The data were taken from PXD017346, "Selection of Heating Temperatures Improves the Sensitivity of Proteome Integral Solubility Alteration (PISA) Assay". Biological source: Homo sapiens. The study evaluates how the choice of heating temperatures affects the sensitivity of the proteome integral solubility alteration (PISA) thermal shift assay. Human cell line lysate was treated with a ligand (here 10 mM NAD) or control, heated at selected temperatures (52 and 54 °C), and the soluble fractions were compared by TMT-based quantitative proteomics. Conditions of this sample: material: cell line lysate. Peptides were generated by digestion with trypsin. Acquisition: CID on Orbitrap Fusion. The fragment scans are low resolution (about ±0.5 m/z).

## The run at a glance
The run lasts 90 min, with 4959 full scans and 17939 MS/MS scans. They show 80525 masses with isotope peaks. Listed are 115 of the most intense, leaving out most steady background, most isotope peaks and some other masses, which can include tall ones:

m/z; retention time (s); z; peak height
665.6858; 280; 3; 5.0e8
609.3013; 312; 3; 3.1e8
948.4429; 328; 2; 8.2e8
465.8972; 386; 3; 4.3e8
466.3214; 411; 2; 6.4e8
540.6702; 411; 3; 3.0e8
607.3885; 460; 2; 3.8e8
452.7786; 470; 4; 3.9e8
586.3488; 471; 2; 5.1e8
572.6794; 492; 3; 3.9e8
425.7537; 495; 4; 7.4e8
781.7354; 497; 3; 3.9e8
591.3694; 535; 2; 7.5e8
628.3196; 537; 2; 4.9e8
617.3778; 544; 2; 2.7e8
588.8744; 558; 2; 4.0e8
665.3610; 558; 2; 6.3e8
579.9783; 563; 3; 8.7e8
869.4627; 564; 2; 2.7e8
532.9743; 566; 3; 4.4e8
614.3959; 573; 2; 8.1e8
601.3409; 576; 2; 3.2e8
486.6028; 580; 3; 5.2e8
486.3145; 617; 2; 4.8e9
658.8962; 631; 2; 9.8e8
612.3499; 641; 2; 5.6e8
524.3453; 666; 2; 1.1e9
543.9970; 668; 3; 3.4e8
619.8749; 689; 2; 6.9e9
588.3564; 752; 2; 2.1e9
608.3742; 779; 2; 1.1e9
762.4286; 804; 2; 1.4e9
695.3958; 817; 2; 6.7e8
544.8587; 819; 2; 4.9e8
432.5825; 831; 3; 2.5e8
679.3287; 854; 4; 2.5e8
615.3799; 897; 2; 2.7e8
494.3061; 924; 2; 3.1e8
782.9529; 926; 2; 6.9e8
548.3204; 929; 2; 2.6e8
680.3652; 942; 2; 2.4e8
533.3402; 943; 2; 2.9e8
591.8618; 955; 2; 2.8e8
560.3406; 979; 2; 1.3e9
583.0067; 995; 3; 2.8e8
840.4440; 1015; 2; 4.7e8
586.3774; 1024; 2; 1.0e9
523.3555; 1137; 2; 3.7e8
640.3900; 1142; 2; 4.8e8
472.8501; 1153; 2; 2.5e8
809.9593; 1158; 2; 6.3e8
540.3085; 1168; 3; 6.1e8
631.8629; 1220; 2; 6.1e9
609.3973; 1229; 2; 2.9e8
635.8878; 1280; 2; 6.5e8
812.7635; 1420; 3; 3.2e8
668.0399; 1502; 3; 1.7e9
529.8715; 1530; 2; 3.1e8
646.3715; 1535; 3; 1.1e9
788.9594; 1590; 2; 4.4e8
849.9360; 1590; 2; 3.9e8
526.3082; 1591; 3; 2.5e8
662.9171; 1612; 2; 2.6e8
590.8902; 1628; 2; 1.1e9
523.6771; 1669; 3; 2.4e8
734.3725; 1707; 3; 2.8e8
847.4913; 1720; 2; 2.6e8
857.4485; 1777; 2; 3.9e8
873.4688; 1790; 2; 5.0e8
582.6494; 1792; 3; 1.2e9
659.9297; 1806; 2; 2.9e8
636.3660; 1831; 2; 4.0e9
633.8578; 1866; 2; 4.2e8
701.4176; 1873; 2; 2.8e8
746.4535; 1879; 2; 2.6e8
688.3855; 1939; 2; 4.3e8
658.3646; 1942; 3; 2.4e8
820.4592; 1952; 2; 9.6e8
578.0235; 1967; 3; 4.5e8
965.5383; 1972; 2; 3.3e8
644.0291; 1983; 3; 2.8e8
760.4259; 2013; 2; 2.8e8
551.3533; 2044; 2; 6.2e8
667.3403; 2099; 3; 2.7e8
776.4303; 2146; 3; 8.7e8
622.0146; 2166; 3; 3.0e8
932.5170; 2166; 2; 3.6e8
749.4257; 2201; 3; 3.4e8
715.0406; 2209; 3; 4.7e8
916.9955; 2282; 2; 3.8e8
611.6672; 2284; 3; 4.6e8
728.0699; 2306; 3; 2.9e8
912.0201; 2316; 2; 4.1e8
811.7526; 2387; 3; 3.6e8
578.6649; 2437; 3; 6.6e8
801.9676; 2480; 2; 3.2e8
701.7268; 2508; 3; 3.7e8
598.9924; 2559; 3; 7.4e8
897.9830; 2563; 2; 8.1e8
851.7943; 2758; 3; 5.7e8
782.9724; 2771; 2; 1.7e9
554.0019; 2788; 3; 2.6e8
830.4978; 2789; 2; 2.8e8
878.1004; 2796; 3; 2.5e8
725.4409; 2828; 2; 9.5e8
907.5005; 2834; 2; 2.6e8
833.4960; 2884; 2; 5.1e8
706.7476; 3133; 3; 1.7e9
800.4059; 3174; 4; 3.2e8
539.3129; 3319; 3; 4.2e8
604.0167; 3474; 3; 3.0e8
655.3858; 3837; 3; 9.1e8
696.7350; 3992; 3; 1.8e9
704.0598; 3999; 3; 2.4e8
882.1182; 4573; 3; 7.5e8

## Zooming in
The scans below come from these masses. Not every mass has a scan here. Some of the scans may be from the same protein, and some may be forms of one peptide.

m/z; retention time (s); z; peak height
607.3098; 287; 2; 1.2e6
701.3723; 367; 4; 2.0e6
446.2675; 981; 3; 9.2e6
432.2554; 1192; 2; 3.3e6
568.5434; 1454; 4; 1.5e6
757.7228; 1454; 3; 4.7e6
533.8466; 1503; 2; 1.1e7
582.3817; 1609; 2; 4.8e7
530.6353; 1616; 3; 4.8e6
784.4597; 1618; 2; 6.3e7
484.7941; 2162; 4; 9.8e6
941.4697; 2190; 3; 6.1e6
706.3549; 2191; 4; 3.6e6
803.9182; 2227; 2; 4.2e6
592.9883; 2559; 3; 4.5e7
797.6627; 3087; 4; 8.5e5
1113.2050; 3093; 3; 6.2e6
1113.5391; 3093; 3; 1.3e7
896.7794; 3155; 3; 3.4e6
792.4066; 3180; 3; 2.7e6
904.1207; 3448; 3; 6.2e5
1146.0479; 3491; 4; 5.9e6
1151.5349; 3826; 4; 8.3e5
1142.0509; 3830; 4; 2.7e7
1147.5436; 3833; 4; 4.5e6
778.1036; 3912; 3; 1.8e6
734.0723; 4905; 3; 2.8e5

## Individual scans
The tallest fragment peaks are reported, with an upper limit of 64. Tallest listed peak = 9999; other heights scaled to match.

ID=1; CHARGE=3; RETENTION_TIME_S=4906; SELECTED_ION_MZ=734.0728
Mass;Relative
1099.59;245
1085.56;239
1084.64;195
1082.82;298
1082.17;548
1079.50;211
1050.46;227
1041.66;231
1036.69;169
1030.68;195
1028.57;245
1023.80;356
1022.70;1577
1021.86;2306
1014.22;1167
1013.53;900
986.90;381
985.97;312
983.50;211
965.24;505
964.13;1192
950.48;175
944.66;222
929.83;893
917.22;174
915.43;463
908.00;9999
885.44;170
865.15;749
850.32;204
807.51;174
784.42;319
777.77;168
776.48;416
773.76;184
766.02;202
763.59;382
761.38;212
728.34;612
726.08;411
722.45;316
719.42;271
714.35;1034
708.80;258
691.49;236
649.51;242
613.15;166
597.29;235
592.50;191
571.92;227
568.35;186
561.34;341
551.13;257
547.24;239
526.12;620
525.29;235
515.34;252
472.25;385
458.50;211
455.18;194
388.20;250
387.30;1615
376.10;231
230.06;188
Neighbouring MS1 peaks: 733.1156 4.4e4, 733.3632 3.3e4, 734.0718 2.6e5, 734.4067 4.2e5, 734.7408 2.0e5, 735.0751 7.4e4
Peak annotations: 387.30 y3 +IVR; 708.80 y12++; 865.15 y15++ +VVN; 929.83 y16++ +E; 472.25 b2 +[TMT6plex]-IE; 784.42 b5 +VVN; 915.43 b6 +M; 1028.57 b7 +L; 1099.59 b8 +A; 964.13 b15++; 1013.53 b16++ +V; 388.20 y3 13C
Putative peptide: [TMT6plex]-IEVVNMLAPYAVFDIVR, carrying a sodium ion in place of a proton (+21.982 Da) at an undetermined site [about even]
From: Erlin-1 (ERLIN1, O75477), if the peptide is right

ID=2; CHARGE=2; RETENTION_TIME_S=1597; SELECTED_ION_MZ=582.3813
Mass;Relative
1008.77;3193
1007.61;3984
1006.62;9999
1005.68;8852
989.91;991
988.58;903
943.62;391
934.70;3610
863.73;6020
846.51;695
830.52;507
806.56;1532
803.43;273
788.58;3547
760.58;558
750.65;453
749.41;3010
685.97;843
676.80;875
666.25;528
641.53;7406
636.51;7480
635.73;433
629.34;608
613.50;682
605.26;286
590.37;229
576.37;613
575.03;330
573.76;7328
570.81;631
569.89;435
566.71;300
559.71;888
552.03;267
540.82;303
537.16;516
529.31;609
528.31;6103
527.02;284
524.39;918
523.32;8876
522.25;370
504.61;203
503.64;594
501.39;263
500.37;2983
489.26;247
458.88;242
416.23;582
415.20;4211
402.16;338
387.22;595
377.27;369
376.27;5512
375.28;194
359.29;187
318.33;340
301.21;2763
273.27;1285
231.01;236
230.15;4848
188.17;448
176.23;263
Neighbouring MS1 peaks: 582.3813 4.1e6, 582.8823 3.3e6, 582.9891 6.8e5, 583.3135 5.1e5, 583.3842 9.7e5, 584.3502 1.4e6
Peak annotations: 376.27 y1 +K[TMT6plex]; 523.32 y2 +F; 636.51 y3 +L; 749.41 y4 +I; 806.56 y5 +G; 863.73 y6 +G; 301.21 b1 +[TMT6plex]-A; 415.20 b3 +GG; 528.31 b4 +I; 641.53 b5 +L; 788.58 b6 +F; 359.29 y1-NH3; 846.51 y6-NH3; 273.27 a1; 387.22 a3; 500.37 a4; 573.76 p-H2O++; 377.27 y1 13C; 416.23 b3 13C; 524.39 y2 13C; 529.31 b4 13C
Putative peptide: [TMT6plex]-AGGILFK[TMT6plex] [almost certain]
From: Chromatin assembly factor 1 subunit A (CHAF1A, Q13111)

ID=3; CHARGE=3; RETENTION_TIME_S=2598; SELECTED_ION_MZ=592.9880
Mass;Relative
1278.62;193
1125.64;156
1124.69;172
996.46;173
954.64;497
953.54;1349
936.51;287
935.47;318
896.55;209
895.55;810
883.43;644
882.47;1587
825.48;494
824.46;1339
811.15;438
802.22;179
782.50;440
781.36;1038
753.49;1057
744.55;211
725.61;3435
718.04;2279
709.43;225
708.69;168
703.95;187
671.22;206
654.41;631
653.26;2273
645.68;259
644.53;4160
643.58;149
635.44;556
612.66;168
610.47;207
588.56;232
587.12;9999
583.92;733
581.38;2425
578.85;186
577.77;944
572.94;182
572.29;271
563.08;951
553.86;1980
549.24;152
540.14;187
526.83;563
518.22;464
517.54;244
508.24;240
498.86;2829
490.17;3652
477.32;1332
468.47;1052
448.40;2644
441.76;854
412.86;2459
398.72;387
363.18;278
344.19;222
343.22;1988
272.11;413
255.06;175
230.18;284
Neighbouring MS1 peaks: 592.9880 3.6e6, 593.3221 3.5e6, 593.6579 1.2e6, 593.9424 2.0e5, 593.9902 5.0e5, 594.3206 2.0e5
Peak annotations: 272.11 y2 +D[Dehydrated]R; 490.17 y4 +FA; 653.26 y5 +Y; 781.36 y6 +Q; 882.47 y7 +T; 441.76 y7++; 953.54 y8 +A; 477.32 y8++; 526.83 y9++ +V; 610.47 b4; 725.61 b5 +D; 824.46 b6 +V; 412.86 b6++; 895.55 b7 +A; 448.40 b7++; 498.86 b8++ +T; 1124.69 b9 +Q; 563.08 b9++; 644.53 b10++ +Y; 753.49 b12++ +FA; 935.47 y8-H2O; 468.47 y8-H2O++; 553.86 b9-H2O++; 744.55 b12-H2O++; 343.22 y3 or b1; 718.04 y13++ or b11++; 587.12 p-H2O+++; 654.41 y5 13C; 782.50 y6 13C; 825.48 b6 13C; 883.43 y7 13C; 896.55 b7 13C; 954.64 y8 13C
Putative peptide: [TMT6plex]-LPIGDVATQYFAD[Dehydrated]R [highly likely]
From: T-complex protein 1 subunit eta (CCT7, Q99832)

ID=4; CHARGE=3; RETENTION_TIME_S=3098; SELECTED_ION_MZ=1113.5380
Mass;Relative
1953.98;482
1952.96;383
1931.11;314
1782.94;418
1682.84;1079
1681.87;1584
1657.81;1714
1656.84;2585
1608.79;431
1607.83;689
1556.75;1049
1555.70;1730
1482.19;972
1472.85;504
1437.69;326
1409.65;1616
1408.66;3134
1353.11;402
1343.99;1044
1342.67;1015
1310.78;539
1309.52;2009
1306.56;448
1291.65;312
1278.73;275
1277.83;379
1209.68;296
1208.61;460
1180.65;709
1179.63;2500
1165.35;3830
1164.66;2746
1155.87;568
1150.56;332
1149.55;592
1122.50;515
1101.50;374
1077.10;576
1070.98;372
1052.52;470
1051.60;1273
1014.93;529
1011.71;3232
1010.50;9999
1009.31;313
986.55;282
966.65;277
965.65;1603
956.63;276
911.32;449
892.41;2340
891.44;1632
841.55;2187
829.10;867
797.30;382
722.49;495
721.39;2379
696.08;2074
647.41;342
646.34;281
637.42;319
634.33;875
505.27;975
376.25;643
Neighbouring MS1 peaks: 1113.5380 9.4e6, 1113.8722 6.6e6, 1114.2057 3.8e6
Peak annotations: 376.25 y1 +K[TMT6plex]; 634.33 y3 +EE; 721.39 y4 +S; 891.44 y6 +GL; 1051.60 y7 +C[Carbamidomethyl]; 1122.50 y8 +A; 1179.63 y9 +G; 1342.67 y10 +Y; 1681.87 y13 +PLE; 841.55 y13++; 1782.94 y14 +T; 892.41 y14++; 965.65 y15++ +F; 1014.93 y16++ +V; 1164.66 y19++ +PTT; 797.30 b4; 911.32 b5 +N; 1010.50 b6 +V; 1208.61 b8 +PT; 1309.52 b9 +T; 1408.66 b10 +V; 1555.70 b11 +F; 1656.84 b12 +T; 829.10 b12++; 1353.11 b22++; 956.63 y15-H2O++; 1291.65 b9-H2O; 1070.98 b16-H2O++; 1472.85 b24-H2O++; 505.27 b2 or y2; 722.49 y4 13C; 1052.52 y7 13C; 1180.65 y9 13C; 1209.68 b8 13C; 1409.65 b10 13C; 1556.75 b11 13C; 1657.81 b12 13C; 1682.84 y13 13C
Putative peptide: [TMT6plex]-C[Carbamidomethyl]DYENVPTTVFTPLEYGAC[Carbamidomethyl]GLSEEK[TMT6plex] picked at isotope +1 [more likely than not]
From: Thioredoxin reductase 1, cytoplasmic (TXNRD1, Q16881), if the peptide is right

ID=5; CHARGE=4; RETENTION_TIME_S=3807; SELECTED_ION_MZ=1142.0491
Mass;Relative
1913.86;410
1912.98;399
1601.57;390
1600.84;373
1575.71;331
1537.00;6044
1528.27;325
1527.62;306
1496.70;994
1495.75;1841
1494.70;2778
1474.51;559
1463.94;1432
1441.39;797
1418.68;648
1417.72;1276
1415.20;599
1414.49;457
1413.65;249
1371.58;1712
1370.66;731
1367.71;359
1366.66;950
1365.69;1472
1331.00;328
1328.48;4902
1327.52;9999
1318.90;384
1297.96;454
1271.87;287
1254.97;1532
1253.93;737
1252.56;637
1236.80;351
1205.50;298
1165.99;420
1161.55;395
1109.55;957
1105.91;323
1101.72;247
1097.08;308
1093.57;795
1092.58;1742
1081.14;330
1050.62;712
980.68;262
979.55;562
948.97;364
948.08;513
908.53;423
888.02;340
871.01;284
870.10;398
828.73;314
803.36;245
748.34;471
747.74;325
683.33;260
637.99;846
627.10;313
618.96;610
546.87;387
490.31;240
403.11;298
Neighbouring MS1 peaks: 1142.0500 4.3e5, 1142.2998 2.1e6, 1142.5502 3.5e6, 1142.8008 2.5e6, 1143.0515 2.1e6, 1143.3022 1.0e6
Peak annotations: 1417.72 y14; 888.02 y15++ +K[TMT6plex]; 1327.52 y23++; 1370.66 y24++ +S; 1414.49 y25++ +S; 1600.84 y28++ +EPF; 908.53 b6; 979.55 b7 +A; 1092.58 b8 +L; 1252.56 b9 +C[Carbamidomethyl]; 1365.69 b10 +I; 1494.70 b11 +E; 1912.98 b15; 980.68 b7 13C; 1093.57 b8 13C; 1366.66 b10 13C; 1418.68 y14 13C; 1495.75 b11 13C; 1913.86 b15 13C
Putative peptide: [TMT6plex]-ADDTFEALC[Carbamidomethyl]IEPFSSPPELPDVMK[TMT6plex]PQDSGSSANEQAVQ [highly likely]
From: Elongin-B (ELOB, Q15370)

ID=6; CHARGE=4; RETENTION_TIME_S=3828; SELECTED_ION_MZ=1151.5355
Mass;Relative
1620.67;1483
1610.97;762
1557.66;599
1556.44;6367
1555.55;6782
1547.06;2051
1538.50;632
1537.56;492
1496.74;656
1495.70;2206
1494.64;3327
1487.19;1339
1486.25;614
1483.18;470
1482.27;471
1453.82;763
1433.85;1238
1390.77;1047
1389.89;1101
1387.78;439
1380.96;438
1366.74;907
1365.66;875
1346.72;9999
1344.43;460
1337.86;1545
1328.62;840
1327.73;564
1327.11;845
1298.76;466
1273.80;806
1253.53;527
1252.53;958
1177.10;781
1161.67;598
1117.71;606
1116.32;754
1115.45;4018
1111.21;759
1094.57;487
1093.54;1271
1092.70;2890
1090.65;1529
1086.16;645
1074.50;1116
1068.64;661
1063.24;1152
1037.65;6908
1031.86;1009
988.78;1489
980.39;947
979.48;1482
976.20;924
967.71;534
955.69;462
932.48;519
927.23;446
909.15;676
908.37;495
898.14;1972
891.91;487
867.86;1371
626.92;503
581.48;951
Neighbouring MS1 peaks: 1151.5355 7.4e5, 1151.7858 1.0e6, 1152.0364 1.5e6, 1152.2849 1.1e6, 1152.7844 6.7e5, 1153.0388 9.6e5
Peak annotations: 1115.45 y11; 1389.89 y24++; 1555.55 y27++ +PFS; 908.37 b6; 979.48 b7 +A; 1092.70 b8 +L; 1252.53 b9 +C[Carbamidomethyl]; 1365.66 b10 +I; 1494.64 b11 +E; 1074.50 b8-H2O; 980.39 b7 13C; 1093.54 b8 13C; 1116.32 y11 13C; 1253.53 b9 13C; 1366.74 b10 13C; 1495.70 b11 13C
Putative peptide: [TMT6plex]-ADDTFEALC[Carbamidomethyl]IEPFSSPPELPDVMK[TMT6plex]PQDSGSSANEQAVQ plus a calcium ion in place of two protons (+37.947 Da), site not determined [about even]
From: Elongin-B (ELOB, Q15370), if the peptide is right

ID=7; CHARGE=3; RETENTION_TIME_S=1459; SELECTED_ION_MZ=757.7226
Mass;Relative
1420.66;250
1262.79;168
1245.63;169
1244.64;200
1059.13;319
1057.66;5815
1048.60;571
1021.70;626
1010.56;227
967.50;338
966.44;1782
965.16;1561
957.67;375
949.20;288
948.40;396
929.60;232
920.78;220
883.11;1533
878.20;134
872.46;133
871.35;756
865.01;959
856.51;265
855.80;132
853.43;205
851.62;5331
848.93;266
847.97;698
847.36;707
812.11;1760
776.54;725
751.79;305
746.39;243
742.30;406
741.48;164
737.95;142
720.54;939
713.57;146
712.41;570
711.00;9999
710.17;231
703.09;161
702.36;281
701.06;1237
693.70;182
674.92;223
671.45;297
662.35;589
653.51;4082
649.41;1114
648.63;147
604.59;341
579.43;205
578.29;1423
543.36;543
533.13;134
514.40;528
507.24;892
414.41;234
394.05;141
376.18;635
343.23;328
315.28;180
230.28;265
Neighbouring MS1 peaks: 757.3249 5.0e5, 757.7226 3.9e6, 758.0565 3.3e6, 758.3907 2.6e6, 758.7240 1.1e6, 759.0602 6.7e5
Peak annotations: 376.18 y1 +K[TMT6plex]; 507.24 y2 +M; 578.29 y3 +A; 649.41 y4 +A; 720.54 y5 +A; 851.62 y6 +M; 966.44 y7 +D; 1244.64 y9 +YD; 701.06 y10++ +R; 865.01 y13++ +QAE; 929.60 y14++ +E; 965.16 y15++ +A; 343.23 b1 +[TMT6plex]-L; 414.41 b2 +A; 543.36 b3 +E; 671.45 b4 +Q; 742.30 b5 +A; 871.35 b6 +E; 514.40 b7++ +R; 653.51 b9++ +YD; 1420.66 b10 +D; 711.00 b10++; 776.54 b11++ +M; 812.11 b12++ +A; 847.36 b13++ +A; 883.11 b14++ +A; 853.43 b6-H2O; 1010.56 b7-NH3; 751.79 p-H2O+++; 579.43 y3 13C; 872.46 b6 13C; 967.50 y7 13C; 1245.63 y9 13C
Putative peptide: [TMT6plex]-LAEQAERYDDMAAAMK[TMT6plex] [almost certain]
From: 14-3-3 protein gamma (YWHAG, P61981) (or a close relative)

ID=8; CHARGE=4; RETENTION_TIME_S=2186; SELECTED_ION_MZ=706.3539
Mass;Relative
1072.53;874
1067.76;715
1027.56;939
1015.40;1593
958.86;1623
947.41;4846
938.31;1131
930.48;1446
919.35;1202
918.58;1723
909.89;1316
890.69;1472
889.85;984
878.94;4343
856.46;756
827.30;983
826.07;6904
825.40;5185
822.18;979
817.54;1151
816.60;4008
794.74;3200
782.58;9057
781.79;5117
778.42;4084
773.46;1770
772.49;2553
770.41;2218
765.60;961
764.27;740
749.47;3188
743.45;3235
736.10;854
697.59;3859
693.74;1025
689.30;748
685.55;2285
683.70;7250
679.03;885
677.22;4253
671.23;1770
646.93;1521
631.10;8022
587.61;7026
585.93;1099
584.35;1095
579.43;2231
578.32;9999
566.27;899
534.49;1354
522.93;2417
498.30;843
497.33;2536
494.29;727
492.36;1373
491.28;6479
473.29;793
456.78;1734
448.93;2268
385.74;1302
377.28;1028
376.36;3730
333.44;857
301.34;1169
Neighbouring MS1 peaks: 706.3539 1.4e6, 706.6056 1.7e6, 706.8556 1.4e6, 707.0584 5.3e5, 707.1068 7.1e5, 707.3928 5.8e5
Peak annotations: 376.36 y1 +K[TMT6plex]; 491.28 y2 +D; 578.32 y3 +S; 794.74 y5 +SE; 1067.76 y7 +C[Carbamidomethyl]L; 534.49 y7++; 781.79 y12++; 825.40 y13++ +S; 889.85 y14++ +E; 918.58 y15++ +G; 947.41 y16++ +G; 301.34 b1 +[TMT6plex]-A; 497.33 b3 +PV; 584.35 b4 +S; 770.41 b6 +VS; 930.48 b7 +C[Carbamidomethyl]; 494.29 b8++ +G; 631.10 b11++ +GES; 736.10 b13++ +PL; 822.18 b15++ +DG; 878.94 b16++ +I; 958.86 b17++ +C[Carbamidomethyl]; 1015.40 b18++ +L; 473.29 y2-H2O; 689.30 y4-H2O; 377.28 y1 13C; 492.36 y2 13C; 498.30 b3 13C; 579.43 y3 13C
Putative peptide: [TMT6plex]-APVSVSC[Carbamidomethyl]GGESPLDGIC[Carbamidomethyl]LSESDK[TMT6plex] [almost certain]
From: Transforming acidic coiled-coil-containing protein 1 (TACC1, O75410)

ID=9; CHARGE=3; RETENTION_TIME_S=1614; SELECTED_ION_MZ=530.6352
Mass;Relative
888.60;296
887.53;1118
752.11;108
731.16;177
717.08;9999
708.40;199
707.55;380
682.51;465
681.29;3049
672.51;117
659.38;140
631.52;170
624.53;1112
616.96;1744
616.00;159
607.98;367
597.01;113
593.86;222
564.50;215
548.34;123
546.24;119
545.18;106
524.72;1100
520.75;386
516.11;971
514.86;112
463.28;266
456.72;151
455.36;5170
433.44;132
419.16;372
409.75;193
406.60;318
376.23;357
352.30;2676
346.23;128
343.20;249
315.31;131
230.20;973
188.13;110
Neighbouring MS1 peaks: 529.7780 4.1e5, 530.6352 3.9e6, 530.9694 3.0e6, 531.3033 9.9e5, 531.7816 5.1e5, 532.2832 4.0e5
Peak annotations: 376.23 y1 +K[TMT6plex]; 463.28 y2 +S; 681.29 y4 +FA; 624.53 y9++; 343.20 b1 +[TMT6plex]-I; 455.36 b6++; 564.50 b8++ +FA; 607.98 b9++ +S; 516.11 y3-H2O; 524.72 p-H2O+++
Putative peptide: [TMT6plex]-ISTQLDFASK[TMT6plex] and a sodium ion in place of a proton (+21.982 Da), position not fixed by the fragments [highly likely]
From: Nucleoprotein TPR (TPR, P12270)

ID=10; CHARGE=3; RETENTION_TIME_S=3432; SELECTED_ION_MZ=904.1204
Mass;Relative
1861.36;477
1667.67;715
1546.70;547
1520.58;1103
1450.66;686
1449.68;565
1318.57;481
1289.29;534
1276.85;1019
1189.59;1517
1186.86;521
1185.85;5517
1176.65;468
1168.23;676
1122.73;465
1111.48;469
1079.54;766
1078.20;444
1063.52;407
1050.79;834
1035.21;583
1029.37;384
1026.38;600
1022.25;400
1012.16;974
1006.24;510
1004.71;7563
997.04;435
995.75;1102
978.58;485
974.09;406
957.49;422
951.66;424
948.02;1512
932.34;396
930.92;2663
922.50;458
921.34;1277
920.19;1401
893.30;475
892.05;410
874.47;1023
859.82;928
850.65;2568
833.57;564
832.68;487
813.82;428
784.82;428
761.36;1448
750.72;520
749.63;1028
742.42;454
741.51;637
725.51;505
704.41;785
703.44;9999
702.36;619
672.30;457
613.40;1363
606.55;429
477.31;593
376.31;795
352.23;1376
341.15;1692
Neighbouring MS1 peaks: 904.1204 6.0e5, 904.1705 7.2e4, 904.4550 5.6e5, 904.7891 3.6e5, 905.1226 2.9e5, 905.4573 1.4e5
Peak annotations: 376.31 y1 +K[TMT6plex]; 477.31 y2 +T; 606.55 y3 +E; 703.44 y4 +P; 352.23 y4++; 850.65 y5 +F; 1050.79 y7 +EA; 761.36 y11++; 1006.24 y15++; 1063.52 y16++ +D; 1185.85 y18++ +PF; 341.15 b3 +NLI; 1189.59 b10; 1318.57 b11 +E; 1546.70 b13 +DL; 930.92 b16++ +NEA; 1004.71 b17++ +F; 1168.23 b20++ +PET; 833.57 y5-NH3; 997.04 y15-H2O++; 1176.65 y18-H2O++; 957.49 b8-H2O; 995.75 b17-H2O++; 859.82 y13-H2O++ or y13-NH3++; 704.41 y4 13C
Putative peptide: NLIPFDQM[Oxidation]TIEDLNEAFPETK[TMT6plex] [almost certain]
From: ATP synthase peripheral stalk subunit d, mitochondrial (ATP5PD, O75947)

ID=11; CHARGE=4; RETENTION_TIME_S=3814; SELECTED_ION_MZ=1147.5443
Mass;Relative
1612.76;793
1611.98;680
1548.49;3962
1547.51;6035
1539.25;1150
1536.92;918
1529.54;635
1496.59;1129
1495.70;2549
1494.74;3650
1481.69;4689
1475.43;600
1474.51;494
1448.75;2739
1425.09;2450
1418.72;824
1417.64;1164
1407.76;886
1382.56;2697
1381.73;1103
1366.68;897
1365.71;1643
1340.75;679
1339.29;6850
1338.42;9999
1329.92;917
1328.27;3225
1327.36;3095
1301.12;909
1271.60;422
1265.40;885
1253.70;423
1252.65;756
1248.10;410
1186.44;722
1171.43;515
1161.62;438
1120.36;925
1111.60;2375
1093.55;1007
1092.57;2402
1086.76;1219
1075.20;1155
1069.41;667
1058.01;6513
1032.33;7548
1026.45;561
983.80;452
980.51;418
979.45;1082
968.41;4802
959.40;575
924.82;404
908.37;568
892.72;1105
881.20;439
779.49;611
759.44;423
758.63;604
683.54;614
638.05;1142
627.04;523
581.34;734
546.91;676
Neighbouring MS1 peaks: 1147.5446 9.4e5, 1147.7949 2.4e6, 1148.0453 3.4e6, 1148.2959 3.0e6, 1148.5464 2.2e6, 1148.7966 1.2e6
Peak annotations: 1417.64 y14; 1338.42 y23++; 1381.73 y24++ +S; 1425.09 y25++ +S; 1547.51 y27++ +PF; 1611.98 y28++ +E; 779.49 b5; 908.37 b6 +E; 979.45 b7 +A; 1092.57 b8 +L; 1252.65 b9 +C[Carbamidomethyl]; 1365.71 b10 +I; 1494.74 b11 +E; 980.51 b7 13C; 1093.55 b8 13C; 1253.70 b9 13C; 1366.68 b10 13C; 1418.72 y14 13C; 1495.70 b11 13C
Putative peptide: [TMT6plex]-ADDTFEALC[Carbamidomethyl]IEPFSSPPELPDVMK[TMT6plex]PQDSGSSANEQAVQ and a sodium ion in place of a proton (+21.982 Da), position not fixed by the fragments [about even]
From: Elongin-B (ELOB, Q15370), if the peptide is right

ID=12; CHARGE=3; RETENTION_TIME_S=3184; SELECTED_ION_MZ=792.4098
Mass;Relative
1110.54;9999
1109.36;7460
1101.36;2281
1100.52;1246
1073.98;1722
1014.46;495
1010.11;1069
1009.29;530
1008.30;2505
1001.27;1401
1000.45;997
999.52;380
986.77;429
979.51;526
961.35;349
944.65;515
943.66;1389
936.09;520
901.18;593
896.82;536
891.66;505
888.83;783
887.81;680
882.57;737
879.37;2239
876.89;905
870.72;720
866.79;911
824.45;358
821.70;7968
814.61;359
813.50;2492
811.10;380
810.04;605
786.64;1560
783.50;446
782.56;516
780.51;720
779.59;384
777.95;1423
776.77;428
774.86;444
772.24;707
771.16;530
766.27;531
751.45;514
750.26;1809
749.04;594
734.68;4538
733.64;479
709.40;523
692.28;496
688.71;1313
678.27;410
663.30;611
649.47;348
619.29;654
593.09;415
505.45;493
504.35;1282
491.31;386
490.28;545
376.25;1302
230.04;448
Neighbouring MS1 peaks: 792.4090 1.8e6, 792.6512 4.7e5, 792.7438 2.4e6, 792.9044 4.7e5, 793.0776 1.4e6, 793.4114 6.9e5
Peak annotations: 376.25 y1 +K[TMT6plex]; 663.30 y4 +SAE; 750.26 y5 +S; 1014.46 y7 +LE[Cation:Na]; 593.09 y9++ +GL; 649.47 y10++ +L; 821.70 y14++; 879.37 y15++ +D; 943.66 y16++ +E; 1008.30 y17++ +E; 490.28 b2 +[TMT6plex]-ME; 619.29 b3 +E; 979.51 b7; 813.50 b13++; 936.09 b16++ +SSA; 1000.45 b17++ +E; 1110.54 y8-NH3; 961.35 b7-H2O; 786.64 p-H2O+++; 751.45 y5 13C
Putative peptide: [TMT6plex]-MEEDGSTVLGLLESSAEK[TMT6plex] with a sodium ion in place of a proton (+21.982 Da); the site is not settled [highly likely]
From: Transforming acidic coiled-coil-containing protein 1 (TACC1, O75410)

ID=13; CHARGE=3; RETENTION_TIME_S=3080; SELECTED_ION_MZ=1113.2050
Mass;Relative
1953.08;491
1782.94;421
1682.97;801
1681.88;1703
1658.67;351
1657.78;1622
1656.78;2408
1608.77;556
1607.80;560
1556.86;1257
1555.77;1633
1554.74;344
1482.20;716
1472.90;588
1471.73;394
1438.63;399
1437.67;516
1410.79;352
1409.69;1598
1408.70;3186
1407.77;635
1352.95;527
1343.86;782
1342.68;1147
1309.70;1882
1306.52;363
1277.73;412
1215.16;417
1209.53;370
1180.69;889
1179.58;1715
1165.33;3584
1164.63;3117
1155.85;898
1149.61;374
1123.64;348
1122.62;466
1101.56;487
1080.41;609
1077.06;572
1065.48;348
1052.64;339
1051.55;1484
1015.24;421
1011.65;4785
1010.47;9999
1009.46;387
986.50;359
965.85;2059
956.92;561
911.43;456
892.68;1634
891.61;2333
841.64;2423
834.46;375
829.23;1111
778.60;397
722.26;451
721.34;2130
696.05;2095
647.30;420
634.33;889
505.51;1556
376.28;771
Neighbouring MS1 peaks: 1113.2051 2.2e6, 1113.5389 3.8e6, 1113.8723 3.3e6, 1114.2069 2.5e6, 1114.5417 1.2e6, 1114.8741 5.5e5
Peak annotations: 376.28 y1 +K[TMT6plex]; 634.33 y3 +EE; 721.34 y4 +S; 834.46 y5 +L; 891.61 y6 +G; 1051.55 y7 +C[Carbamidomethyl]; 1122.62 y8 +A; 1179.58 y9 +G; 1342.68 y10 +Y; 1471.73 y11 +E; 1681.88 y13 +PL; 841.64 y13++; 1782.94 y14 +T; 965.85 y15++ +F; 1015.24 y16++ +V; 1065.48 y17++ +T; 1164.63 y19++ +PT; 911.43 b5; 1010.47 b6 +V; 1408.70 b10; 1555.77 b11 +F; 1656.78 b12 +T; 829.23 b12++; 1352.95 b22++; 1155.85 y19-H2O++; 1215.16 b19-H2O++; 1472.90 b24-H2O++; 722.26 y4 13C; 892.68 y6 13C; 1011.65 b6 13C; 1052.64 y7 13C; 1123.64 y8 13C; 1180.69 y9 13C; 1343.86 y10 13C; 1409.69 b10 13C; 1556.86 b11 13C; 1657.78 b12 13C; 1682.97 y13 13C
Putative peptide: [TMT6plex]-C[Carbamidomethyl]DYENVPTTVFTPLEYGAC[Carbamidomethyl]GLSEEK[TMT6plex] [almost certain]
From: Thioredoxin reductase 1, cytoplasmic (TXNRD1, Q16881)

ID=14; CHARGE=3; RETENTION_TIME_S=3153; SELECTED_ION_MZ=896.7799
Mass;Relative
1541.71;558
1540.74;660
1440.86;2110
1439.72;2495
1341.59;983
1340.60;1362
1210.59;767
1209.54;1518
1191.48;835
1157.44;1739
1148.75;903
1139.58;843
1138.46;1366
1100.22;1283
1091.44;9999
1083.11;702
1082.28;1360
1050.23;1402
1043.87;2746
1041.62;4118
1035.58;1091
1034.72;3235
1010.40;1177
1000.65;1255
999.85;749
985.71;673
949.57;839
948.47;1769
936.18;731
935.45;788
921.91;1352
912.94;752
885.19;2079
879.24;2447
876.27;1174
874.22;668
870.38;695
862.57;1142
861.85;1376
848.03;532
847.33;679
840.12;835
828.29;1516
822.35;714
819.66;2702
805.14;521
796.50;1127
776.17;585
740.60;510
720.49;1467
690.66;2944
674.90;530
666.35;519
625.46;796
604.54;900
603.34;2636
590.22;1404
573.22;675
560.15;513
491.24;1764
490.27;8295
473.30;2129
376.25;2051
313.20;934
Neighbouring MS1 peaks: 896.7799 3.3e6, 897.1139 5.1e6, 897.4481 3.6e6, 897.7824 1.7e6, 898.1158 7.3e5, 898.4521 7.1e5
Peak annotations: 376.25 y1 +K[TMT6plex]; 490.27 y2 +N; 603.34 y3 +L; 948.47 y6 +EES; 625.46 y9++ +TSL; 674.90 y10++ +V; 740.60 y11++ +M; 776.17 y12++ +A; 840.12 y13++ +Q; 921.91 y14++ +Y; 985.71 y15++ +Q; 1050.23 y16++ +E; 590.22 b6; 847.33 b8 +EQ; 1010.40 b9 +Y; 1138.46 b10 +Q; 1209.54 b11 +A; 1340.60 b12 +M; 1439.72 b13 +V; 720.49 b13++; 1540.74 b14 +T; 935.45 b17++ +SLE; 999.85 b18++ +E; 1043.87 b19++ +S; 1100.22 b20++ +L; 1157.44 b21++ +N; 473.30 y2-NH3; 573.22 b6-NH3; 861.85 b16-H2O++; 1034.72 b19-H2O++; 1091.44 b20-H2O++ or b20-NH3++; 604.54 y3 13C; 949.57 y6 13C; 1139.58 b10 13C; 1210.59 b11 13C; 1341.59 b12 13C; 1440.86 b13 13C; 1541.71 b14 13C
Putative peptide: TSTSNVEQYQAMVTSLEESLNK[TMT6plex] [almost certain]
From: Nucleoprotein TPR (TPR, P12270)

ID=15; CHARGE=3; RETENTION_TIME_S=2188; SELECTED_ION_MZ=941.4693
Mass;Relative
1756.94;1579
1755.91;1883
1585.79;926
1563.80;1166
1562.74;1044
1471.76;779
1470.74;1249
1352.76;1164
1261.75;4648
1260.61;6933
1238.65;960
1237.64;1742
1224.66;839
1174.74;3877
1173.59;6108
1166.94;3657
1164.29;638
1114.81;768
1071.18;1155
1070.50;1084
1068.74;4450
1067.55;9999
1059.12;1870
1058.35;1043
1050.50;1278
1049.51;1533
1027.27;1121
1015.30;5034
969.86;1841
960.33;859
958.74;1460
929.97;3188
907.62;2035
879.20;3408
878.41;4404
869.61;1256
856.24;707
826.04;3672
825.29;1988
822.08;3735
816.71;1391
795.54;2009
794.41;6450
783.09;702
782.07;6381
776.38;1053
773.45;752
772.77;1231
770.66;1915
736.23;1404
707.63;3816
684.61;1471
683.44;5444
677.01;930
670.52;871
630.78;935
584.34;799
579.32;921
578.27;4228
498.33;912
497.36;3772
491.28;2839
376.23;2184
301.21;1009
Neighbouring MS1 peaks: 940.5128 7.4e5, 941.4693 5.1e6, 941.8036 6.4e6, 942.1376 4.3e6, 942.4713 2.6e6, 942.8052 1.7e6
The same neutral mass as scan 8, in a different charge state and at about the same time. The peaks in common include that scan's b18++, y1, y2, y3, y5, y7, y12++ and y13++.
Peak annotations: 376.23 y1 +K[TMT6plex]; 491.28 y2 +D; 578.27 y3 +S; 794.41 y5 +SE; 907.62 y6 +L; 1067.55 y7 +C[Carbamidomethyl]; 1237.64 y9 +GI; 1352.76 y10 +D; 677.01 y10++; 1562.74 y12 +PL; 782.07 y12++; 825.29 y13++ +S; 1027.27 y17++; 1070.50 y18++ +S; 301.21 b1 +[TMT6plex]-A; 497.36 b3 +PV; 584.34 b4 +S; 683.44 b5 +V; 1173.59 b10; 1260.61 b11 +S; 630.78 b11++; 1470.74 b13 +PL; 736.23 b13++; 1585.79 b14 +D; 822.08 b15++ +G; 1755.91 b16 +I; 878.41 b16++; 958.74 b17++ +C[Carbamidomethyl]; 1015.30 b18++ +L; 1058.35 b19++ +S; 1166.94 b21++ +ES; 776.38 y5-H2O; 670.52 b12-H2O++; 869.61 b16-H2O++; 1049.51 y7-H2O or b19-H2O++; 498.33 b3 13C; 579.32 y3 13C; 684.61 b5 13C; 795.54 y5 13C; 1068.74 y7 13C; 1174.74 b10 13C; 1238.65 y9 13C; 1471.76 b13 13C; 1563.80 y12 13C; 1756.94 b16 13C
Putative peptide: [TMT6plex]-APVSVSC[Carbamidomethyl]GGESPLDGIC[Carbamidomethyl]LSESDK[TMT6plex] [almost certain]
From: Transforming acidic coiled-coil-containing protein 1 (TACC1, O75410)

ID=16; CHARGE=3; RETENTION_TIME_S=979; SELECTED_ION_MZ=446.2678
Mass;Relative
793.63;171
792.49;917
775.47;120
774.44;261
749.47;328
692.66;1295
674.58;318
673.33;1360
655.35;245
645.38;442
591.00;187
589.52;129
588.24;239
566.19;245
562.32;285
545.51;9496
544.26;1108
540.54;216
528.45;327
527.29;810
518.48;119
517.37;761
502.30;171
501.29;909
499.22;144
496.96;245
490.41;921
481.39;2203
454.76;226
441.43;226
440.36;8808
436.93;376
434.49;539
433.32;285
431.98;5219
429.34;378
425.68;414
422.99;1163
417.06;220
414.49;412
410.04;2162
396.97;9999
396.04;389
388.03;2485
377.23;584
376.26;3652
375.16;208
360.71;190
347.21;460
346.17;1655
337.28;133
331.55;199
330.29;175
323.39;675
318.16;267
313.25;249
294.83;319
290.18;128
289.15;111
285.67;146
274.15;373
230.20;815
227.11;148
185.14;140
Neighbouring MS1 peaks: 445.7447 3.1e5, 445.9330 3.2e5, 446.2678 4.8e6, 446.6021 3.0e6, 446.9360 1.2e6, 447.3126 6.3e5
Peak annotations: 376.26 y1 +K[TMT6plex]; 562.32 y3 +DA; 645.38 y4 +T[Dehydrated]; 323.39 y4++; 792.49 y5 +F; 396.97 y5++; 545.51 b3 +[TMT6plex]-TTI; 692.66 b4 +F; 481.39 b7++ +T[Dehydrated]DA; 429.34 y2-H2O; 544.26 y3-H2O; 527.29 b3-H2O; 517.37 a3; 440.36 p-H2O+++; 377.23 y1 13C; 528.45 b3-H2O 13C; 793.63 y5 13C
Putative peptide: [TMT6plex]-TTIFT[Dehydrated]DAK[TMT6plex] [more likely than not]; alternatively [TMT6plex]-TTIFTD[Dehydrated]AK[TMT6plex] [less likely]
Localization is not certain.
From: Elongin-B (ELOB, Q15370)

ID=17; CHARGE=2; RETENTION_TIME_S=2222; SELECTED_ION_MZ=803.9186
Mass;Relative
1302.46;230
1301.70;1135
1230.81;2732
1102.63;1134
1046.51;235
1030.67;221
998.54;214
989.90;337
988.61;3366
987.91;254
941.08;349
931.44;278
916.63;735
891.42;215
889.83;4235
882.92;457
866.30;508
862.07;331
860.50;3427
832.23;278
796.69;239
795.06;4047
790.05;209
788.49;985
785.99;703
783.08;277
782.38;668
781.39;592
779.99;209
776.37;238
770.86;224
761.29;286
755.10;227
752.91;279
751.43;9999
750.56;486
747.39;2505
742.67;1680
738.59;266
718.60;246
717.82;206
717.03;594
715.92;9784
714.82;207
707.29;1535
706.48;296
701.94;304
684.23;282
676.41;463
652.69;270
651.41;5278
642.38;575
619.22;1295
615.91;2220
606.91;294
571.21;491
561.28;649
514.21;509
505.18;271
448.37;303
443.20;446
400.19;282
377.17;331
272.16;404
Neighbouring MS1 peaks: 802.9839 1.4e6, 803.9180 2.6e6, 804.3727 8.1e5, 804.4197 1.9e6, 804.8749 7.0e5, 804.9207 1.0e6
Peak annotations: 377.17 y4; 505.18 y5 +Q; 619.22 y6 +N; 931.44 y9 +ALQ; 1046.51 y10 +D; 448.37 b2 +[TMT6plex]-AF; 561.28 b3 +L; 676.41 b4 +D; 988.61 b7 +ALQ; 1102.63 b8 +N; 1230.81 b9 +Q; 1301.70 b10 +A; 747.39 b5 or y7; 860.50 y8 or b6; 795.06 p-H2O++
Putative peptide: [TMT6plex]-AFLDALQNQAEAS [almost certain]
From: Heat shock protein 75 kDa, mitochondrial (TRAP1, Q12931)

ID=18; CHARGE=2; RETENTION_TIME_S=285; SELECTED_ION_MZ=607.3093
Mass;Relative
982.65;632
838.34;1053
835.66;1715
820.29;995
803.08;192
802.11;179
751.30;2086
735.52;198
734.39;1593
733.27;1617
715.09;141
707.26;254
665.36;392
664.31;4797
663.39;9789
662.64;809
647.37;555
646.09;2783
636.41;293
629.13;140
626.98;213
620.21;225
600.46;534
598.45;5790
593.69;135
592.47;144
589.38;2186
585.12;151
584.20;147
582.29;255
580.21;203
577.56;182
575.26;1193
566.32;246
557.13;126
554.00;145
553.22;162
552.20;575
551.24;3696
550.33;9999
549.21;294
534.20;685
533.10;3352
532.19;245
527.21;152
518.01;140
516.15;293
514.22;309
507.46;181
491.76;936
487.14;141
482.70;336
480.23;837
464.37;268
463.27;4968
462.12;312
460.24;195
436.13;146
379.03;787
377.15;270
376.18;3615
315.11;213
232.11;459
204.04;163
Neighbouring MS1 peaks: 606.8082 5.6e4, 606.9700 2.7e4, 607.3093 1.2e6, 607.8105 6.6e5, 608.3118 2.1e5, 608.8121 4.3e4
Peak annotations: 376.18 y1 +K[TMT6plex]; 463.27 y2 +S; 550.33 y3 +S; 663.39 y4 +L; 835.66 y6 +TA; 982.65 y7 +M[Oxidation]; 491.76 y7++; 232.11 b2 +C[Carbamidomethyl]A; 379.03 b3 +M[Oxidation]; 480.23 b4 +T; 751.30 b7 +ALS; 838.34 b8 +S; 532.19 y3-H2O; 462.12 b4-H2O; 533.10 b5-H2O; 733.27 b7-H2O; 820.29 b8-H2O; 598.45 p-H2O++; 377.15 y1 13C; 464.37 y2 13C; 534.20 b5-H2O 13C
Putative peptide: C[Carbamidomethyl]AM[Oxidation]TALSSK[TMT6plex] [almost certain]
From: T-complex protein 1 subunit eta (CCT7, Q99832)

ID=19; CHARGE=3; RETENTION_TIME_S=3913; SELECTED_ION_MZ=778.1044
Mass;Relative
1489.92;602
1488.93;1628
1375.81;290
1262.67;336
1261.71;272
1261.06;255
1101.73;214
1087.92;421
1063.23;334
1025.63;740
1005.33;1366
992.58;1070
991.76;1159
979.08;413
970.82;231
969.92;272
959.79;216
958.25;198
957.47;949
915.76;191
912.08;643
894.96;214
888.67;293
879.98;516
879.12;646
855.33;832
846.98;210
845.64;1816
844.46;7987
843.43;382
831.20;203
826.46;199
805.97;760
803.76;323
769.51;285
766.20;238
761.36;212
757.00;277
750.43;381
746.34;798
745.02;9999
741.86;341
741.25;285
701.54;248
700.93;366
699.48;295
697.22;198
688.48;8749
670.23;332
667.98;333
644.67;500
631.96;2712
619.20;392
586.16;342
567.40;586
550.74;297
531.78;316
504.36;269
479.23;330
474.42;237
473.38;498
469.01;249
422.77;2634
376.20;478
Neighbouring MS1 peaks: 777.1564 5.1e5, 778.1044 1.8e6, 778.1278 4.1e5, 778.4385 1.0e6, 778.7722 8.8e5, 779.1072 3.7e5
Peak annotations: 376.20 y1 +K[TMT6plex]; 504.36 y2 +Q; 957.47 y6; 567.40 b8++; 1262.67 b9 +E; 631.96 b9++; 1375.81 b10 +I; 688.48 b10++; 979.08 b15++; 422.77 y5++ or b5++; 745.02 y11++ or b11++; 844.46 y5 or b5; 1488.93 y11 or b11
Putative peptide: [TMT6plex]-TIDWVAFAEIIPQN[Deamidated]QK[TMT6plex] [highly likely]; alternatively [TMT6plex]-TIDWVAFAEIIPQ[Deamidated]NQK[TMT6plex] [less likely]
Localization is not certain.
From: ATP synthase peripheral stalk subunit d, mitochondrial (ATP5PD, O75947)

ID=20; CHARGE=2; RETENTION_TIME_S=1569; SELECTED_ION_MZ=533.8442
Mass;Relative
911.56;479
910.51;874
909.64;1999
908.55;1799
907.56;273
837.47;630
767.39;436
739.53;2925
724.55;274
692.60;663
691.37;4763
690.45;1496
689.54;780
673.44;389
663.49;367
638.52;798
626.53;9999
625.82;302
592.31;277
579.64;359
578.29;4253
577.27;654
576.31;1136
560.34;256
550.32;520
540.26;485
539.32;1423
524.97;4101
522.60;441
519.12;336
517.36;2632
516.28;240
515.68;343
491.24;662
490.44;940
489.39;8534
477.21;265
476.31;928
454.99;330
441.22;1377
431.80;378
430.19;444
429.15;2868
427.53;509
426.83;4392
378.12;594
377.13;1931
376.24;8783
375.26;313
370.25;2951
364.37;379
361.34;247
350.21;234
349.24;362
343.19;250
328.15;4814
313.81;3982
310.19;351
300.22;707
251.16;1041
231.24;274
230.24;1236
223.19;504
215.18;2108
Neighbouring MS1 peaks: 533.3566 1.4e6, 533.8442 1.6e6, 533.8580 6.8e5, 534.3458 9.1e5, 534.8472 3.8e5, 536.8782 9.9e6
Peak annotations: nothing assigned
Putative peptide: no reliable match

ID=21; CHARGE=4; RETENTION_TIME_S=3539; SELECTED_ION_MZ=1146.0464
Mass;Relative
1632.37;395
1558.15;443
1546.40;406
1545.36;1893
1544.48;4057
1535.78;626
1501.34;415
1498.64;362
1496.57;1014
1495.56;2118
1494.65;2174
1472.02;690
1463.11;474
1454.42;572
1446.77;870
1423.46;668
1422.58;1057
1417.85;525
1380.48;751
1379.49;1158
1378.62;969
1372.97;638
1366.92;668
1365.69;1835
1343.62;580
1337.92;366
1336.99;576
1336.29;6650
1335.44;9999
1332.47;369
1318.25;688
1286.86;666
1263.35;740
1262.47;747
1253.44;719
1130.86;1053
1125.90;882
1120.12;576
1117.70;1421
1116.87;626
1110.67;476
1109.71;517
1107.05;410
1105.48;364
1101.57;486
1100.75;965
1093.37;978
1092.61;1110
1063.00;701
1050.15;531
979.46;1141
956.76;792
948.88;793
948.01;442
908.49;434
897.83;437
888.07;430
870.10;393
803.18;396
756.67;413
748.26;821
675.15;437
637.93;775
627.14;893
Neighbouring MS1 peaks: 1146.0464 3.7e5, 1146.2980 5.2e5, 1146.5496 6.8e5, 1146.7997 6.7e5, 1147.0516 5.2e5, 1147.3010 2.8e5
Compared with scan 5, this peptide measures about 15.99 Da heavier. Recurring here: that scan's b6, b7, b8, b10, b11 and y15++. Moved by the same mass, divided by the ion's charge: that scan's y23++ to 1335.44, y24++ to 1378.62, y25++ to 1422.58.
Peak annotations: 888.07 y15++; 1286.86 y22++; 1335.44 y23++ +P; 1378.62 y24++ +S; 1422.58 y25++ +S; 1544.48 y27++ +PF; 908.49 b6; 979.46 b7 +A; 1092.61 b8 +L; 627.14 b9++ +C[Carbamidomethyl]; 1365.69 b10 +I; 1494.65 b11 +E; 1495.56 b11 13C
Putative peptide: [TMT6plex]-ADDTFEALC[Carbamidomethyl]IEPFSSPPELPDVM[Oxidation]K[TMT6plex]PQDSGSSANEQAVQ [highly likely]
From: Elongin-B (ELOB, Q15370)

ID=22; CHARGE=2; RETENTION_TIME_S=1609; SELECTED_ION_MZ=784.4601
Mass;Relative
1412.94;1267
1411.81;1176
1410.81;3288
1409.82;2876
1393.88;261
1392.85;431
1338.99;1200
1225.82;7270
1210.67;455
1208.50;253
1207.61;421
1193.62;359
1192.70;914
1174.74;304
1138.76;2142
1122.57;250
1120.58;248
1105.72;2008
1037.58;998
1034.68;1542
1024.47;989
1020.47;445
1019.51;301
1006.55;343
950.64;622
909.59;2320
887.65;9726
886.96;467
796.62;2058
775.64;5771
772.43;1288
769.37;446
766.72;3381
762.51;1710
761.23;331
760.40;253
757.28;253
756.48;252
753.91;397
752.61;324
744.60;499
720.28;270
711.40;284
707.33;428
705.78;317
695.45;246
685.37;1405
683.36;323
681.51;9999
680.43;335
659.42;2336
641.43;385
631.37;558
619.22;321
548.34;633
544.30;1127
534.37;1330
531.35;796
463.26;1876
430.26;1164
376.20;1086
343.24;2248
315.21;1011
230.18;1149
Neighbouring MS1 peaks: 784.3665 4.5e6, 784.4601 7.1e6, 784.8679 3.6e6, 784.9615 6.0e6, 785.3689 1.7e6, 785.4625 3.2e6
Compared with scan 9, the neutral mass is about 21.98 Da lighter. Shared peaks include scan 9's b1, y1, y2 and y4.
Peak annotations: 376.20 y1 +K[TMT6plex]; 463.26 y2 +S; 534.37 y3 +A; 681.51 y4 +F; 796.62 y5 +D; 909.59 y6 +L; 1037.58 y7 +Q; 1138.76 y8 +T; 1225.82 y9 +S; 343.24 b1 +[TMT6plex]-I; 430.26 b2 +S; 531.35 b3 +T; 659.42 b4 +Q; 772.43 b5 +L; 887.65 b6 +D; 1034.68 b7 +F; 1105.72 b8 +A; 1192.70 b9 +S; 1019.51 y7-H2O; 1120.58 y8-H2O; 1207.61 y9-H2O; 641.43 b4-H2O; 1174.74 b9-H2O; 315.21 a1; 631.37 a4; 744.60 a5; 775.64 p-H2O++; 1193.62 b9 13C; 1208.50 y9-H2O 13C
Putative peptide: [TMT6plex]-ISTQLDFASK[TMT6plex] [almost certain]
From: Nucleoprotein TPR (TPR, P12270)

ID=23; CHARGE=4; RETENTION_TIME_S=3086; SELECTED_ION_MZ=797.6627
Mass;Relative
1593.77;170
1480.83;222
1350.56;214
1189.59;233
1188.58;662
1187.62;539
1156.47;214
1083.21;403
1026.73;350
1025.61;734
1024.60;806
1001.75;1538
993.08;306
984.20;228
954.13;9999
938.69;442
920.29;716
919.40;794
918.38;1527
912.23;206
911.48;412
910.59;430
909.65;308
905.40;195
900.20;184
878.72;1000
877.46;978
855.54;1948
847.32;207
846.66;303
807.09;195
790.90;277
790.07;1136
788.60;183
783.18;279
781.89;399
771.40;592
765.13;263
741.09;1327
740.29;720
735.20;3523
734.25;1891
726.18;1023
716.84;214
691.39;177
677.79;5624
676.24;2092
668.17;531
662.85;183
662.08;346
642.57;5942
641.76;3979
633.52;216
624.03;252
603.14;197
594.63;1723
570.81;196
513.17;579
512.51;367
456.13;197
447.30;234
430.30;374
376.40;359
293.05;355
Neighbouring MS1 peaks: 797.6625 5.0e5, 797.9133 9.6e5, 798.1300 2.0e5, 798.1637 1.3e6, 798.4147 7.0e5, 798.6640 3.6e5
Peak annotations: 376.40 y1 +K[TMT6plex]; 447.30 y2 +A; 641.76 y9++; 677.79 y10++ +A; 734.25 y11++ +N; 691.39 b4; 877.46 b6 +SV; 1024.60 b7 +F; 1187.62 b8 +Y; 594.63 b8++; 1350.56 b9 +Y; 676.24 b9++; 918.38 b13++; 430.30 y2-NH3; 726.18 y11-NH3++
Putative peptide: [TMT6plex]-ALNYSVFYYEIQNAPEQAC[Carbamidomethyl]HLAK[TMT6plex] [highly likely]
From: 14-3-3 protein gamma (YWHAG, P61981)

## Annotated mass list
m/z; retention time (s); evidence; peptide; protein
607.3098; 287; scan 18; C[Carbamidomethyl]AM[Oxidation]TALSSK[TMT6plex]; CCT7
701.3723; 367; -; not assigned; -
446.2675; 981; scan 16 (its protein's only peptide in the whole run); [TMT6plex]-TTIFT[Dehydrated]DAK[TMT6plex] (site uncertain); ELOB (rests on one peptide)
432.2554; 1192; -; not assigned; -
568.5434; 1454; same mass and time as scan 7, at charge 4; [TMT6plex]-LAEQAERYDDMAAAMK[TMT6plex]; YWHAG (or a close relative)
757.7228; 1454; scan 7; [TMT6plex]-LAEQAERYDDMAAAMK[TMT6plex]; YWHAG (or a close relative)
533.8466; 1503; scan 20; not assigned; -
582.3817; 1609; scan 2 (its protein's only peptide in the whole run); [TMT6plex]-AGGILFK[TMT6plex]; CHAF1A (rests on one peptide)
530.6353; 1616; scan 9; [TMT6plex]-ISTQLDFASK[TMT6plex] with a sodium ion in place of a proton (+21.982 Da) (unlocalised); TPR
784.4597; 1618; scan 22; [TMT6plex]-ISTQLDFASK[TMT6plex]; TPR
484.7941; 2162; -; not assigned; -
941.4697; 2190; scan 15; [TMT6plex]-APVSVSC[Carbamidomethyl]GGESPLDGIC[Carbamidomethyl]LSESDK[TMT6plex]; TACC1
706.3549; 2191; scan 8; [TMT6plex]-APVSVSC[Carbamidomethyl]GGESPLDGIC[Carbamidomethyl]LSESDK[TMT6plex]; TACC1
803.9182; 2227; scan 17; [TMT6plex]-AFLDALQNQAEAS; TRAP1
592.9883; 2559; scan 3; [TMT6plex]-LPIGDVATQYFAD[Dehydrated]R; CCT7
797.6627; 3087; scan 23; [TMT6plex]-ALNYSVFYYEIQNAPEQAC[Carbamidomethyl]HLAK[TMT6plex]; YWHAG
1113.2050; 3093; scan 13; [TMT6plex]-C[Carbamidomethyl]DYENVPTTVFTPLEYGAC[Carbamidomethyl]GLSEEK[TMT6plex]; TXNRD1
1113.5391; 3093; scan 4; [TMT6plex]-C[Carbamidomethyl]DYENVPTTVFTPLEYGAC[Carbamidomethyl]GLSEEK[TMT6plex] picked at isotope +1 (uncertain); TXNRD1, if the peptide is right
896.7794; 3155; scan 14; TSTSNVEQYQAMVTSLEESLNK[TMT6plex]; TPR
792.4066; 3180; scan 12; [TMT6plex]-MEEDGSTVLGLLESSAEK[TMT6plex], carrying a sodium ion in place of a proton (+21.982 Da) at an undetermined site; TACC1
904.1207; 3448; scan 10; NLIPFDQM[Oxidation]TIEDLNEAFPETK[TMT6plex]; ATP5PD
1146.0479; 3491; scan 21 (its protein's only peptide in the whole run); [TMT6plex]-ADDTFEALC[Carbamidomethyl]IEPFSSPPELPDVM[Oxidation]K[TMT6plex]PQDSGSSANEQAVQ; ELOB (rests on one peptide)
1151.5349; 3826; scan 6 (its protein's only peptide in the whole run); [TMT6plex]-ADDTFEALC[Carbamidomethyl]IEPFSSPPELPDVMK[TMT6plex]PQDSGSSANEQAVQ plus a calcium ion in place of two protons (+37.947 Da), site not determined (only a guess); ELOB, if the peptide is right (rests on one peptide)
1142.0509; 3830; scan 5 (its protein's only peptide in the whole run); [TMT6plex]-ADDTFEALC[Carbamidomethyl]IEPFSSPPELPDVMK[TMT6plex]PQDSGSSANEQAVQ; ELOB (rests on one peptide)
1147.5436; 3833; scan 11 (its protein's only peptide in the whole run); [TMT6plex]-ADDTFEALC[Carbamidomethyl]IEPFSSPPELPDVMK[TMT6plex]PQDSGSSANEQAVQ with a sodium ion in place of a proton (+21.982 Da) (unlocalised) (only a guess); ELOB, if the peptide is right (rests on one peptide)
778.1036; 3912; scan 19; [TMT6plex]-TIDWVAFAEIIPQN[Deamidated]QK[TMT6plex] (site uncertain); ATP5PD
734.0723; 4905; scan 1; [TMT6plex]-IEVVNMLAPYAVFDIVR + a sodium ion in place of a proton (+21.982 Da) (site open) (only a guess); ERLIN1, if the peptide is right

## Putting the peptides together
- Scans 3 and 18: 2 peptides of T-complex protein 1 subunit eta (CCT7, Q99832). These scans cover residues 158-166 and 293-306 of its 543 residues.
- Scans 5, 16 and 21: 2 peptides of Elongin-B (ELOB, Q15370). These scans cover residues 12-19 and 81-118 of its 118 residues. Scans 6 and 11 may belong here too.
- Scans 7 and 23: 2 peptides of 14-3-3 protein gamma (YWHAG, P61981). These scans cover residues 13-28 and 176-198 of its 247 residues. 1 of the peptides could also come from a close relative.
- Scans 8, 12 and 15: 2 peptides of Transforming acidic coiled-coil-containing protein 1 (TACC1, O75410). These scans cover residues 563-603 of its 805 residues.
- Scans 9, 14 and 22: 2 peptides of Nucleoprotein TPR (TPR, P12270). These scans cover residues 714-723 and 957-978 of its 2363 residues.
- Scans 10 and 19: 2 peptides of ATP synthase peripheral stalk subunit d, mitochondrial (ATP5PD, O75947). These scans cover residues 10-25 and 124-144 of its 161 residues.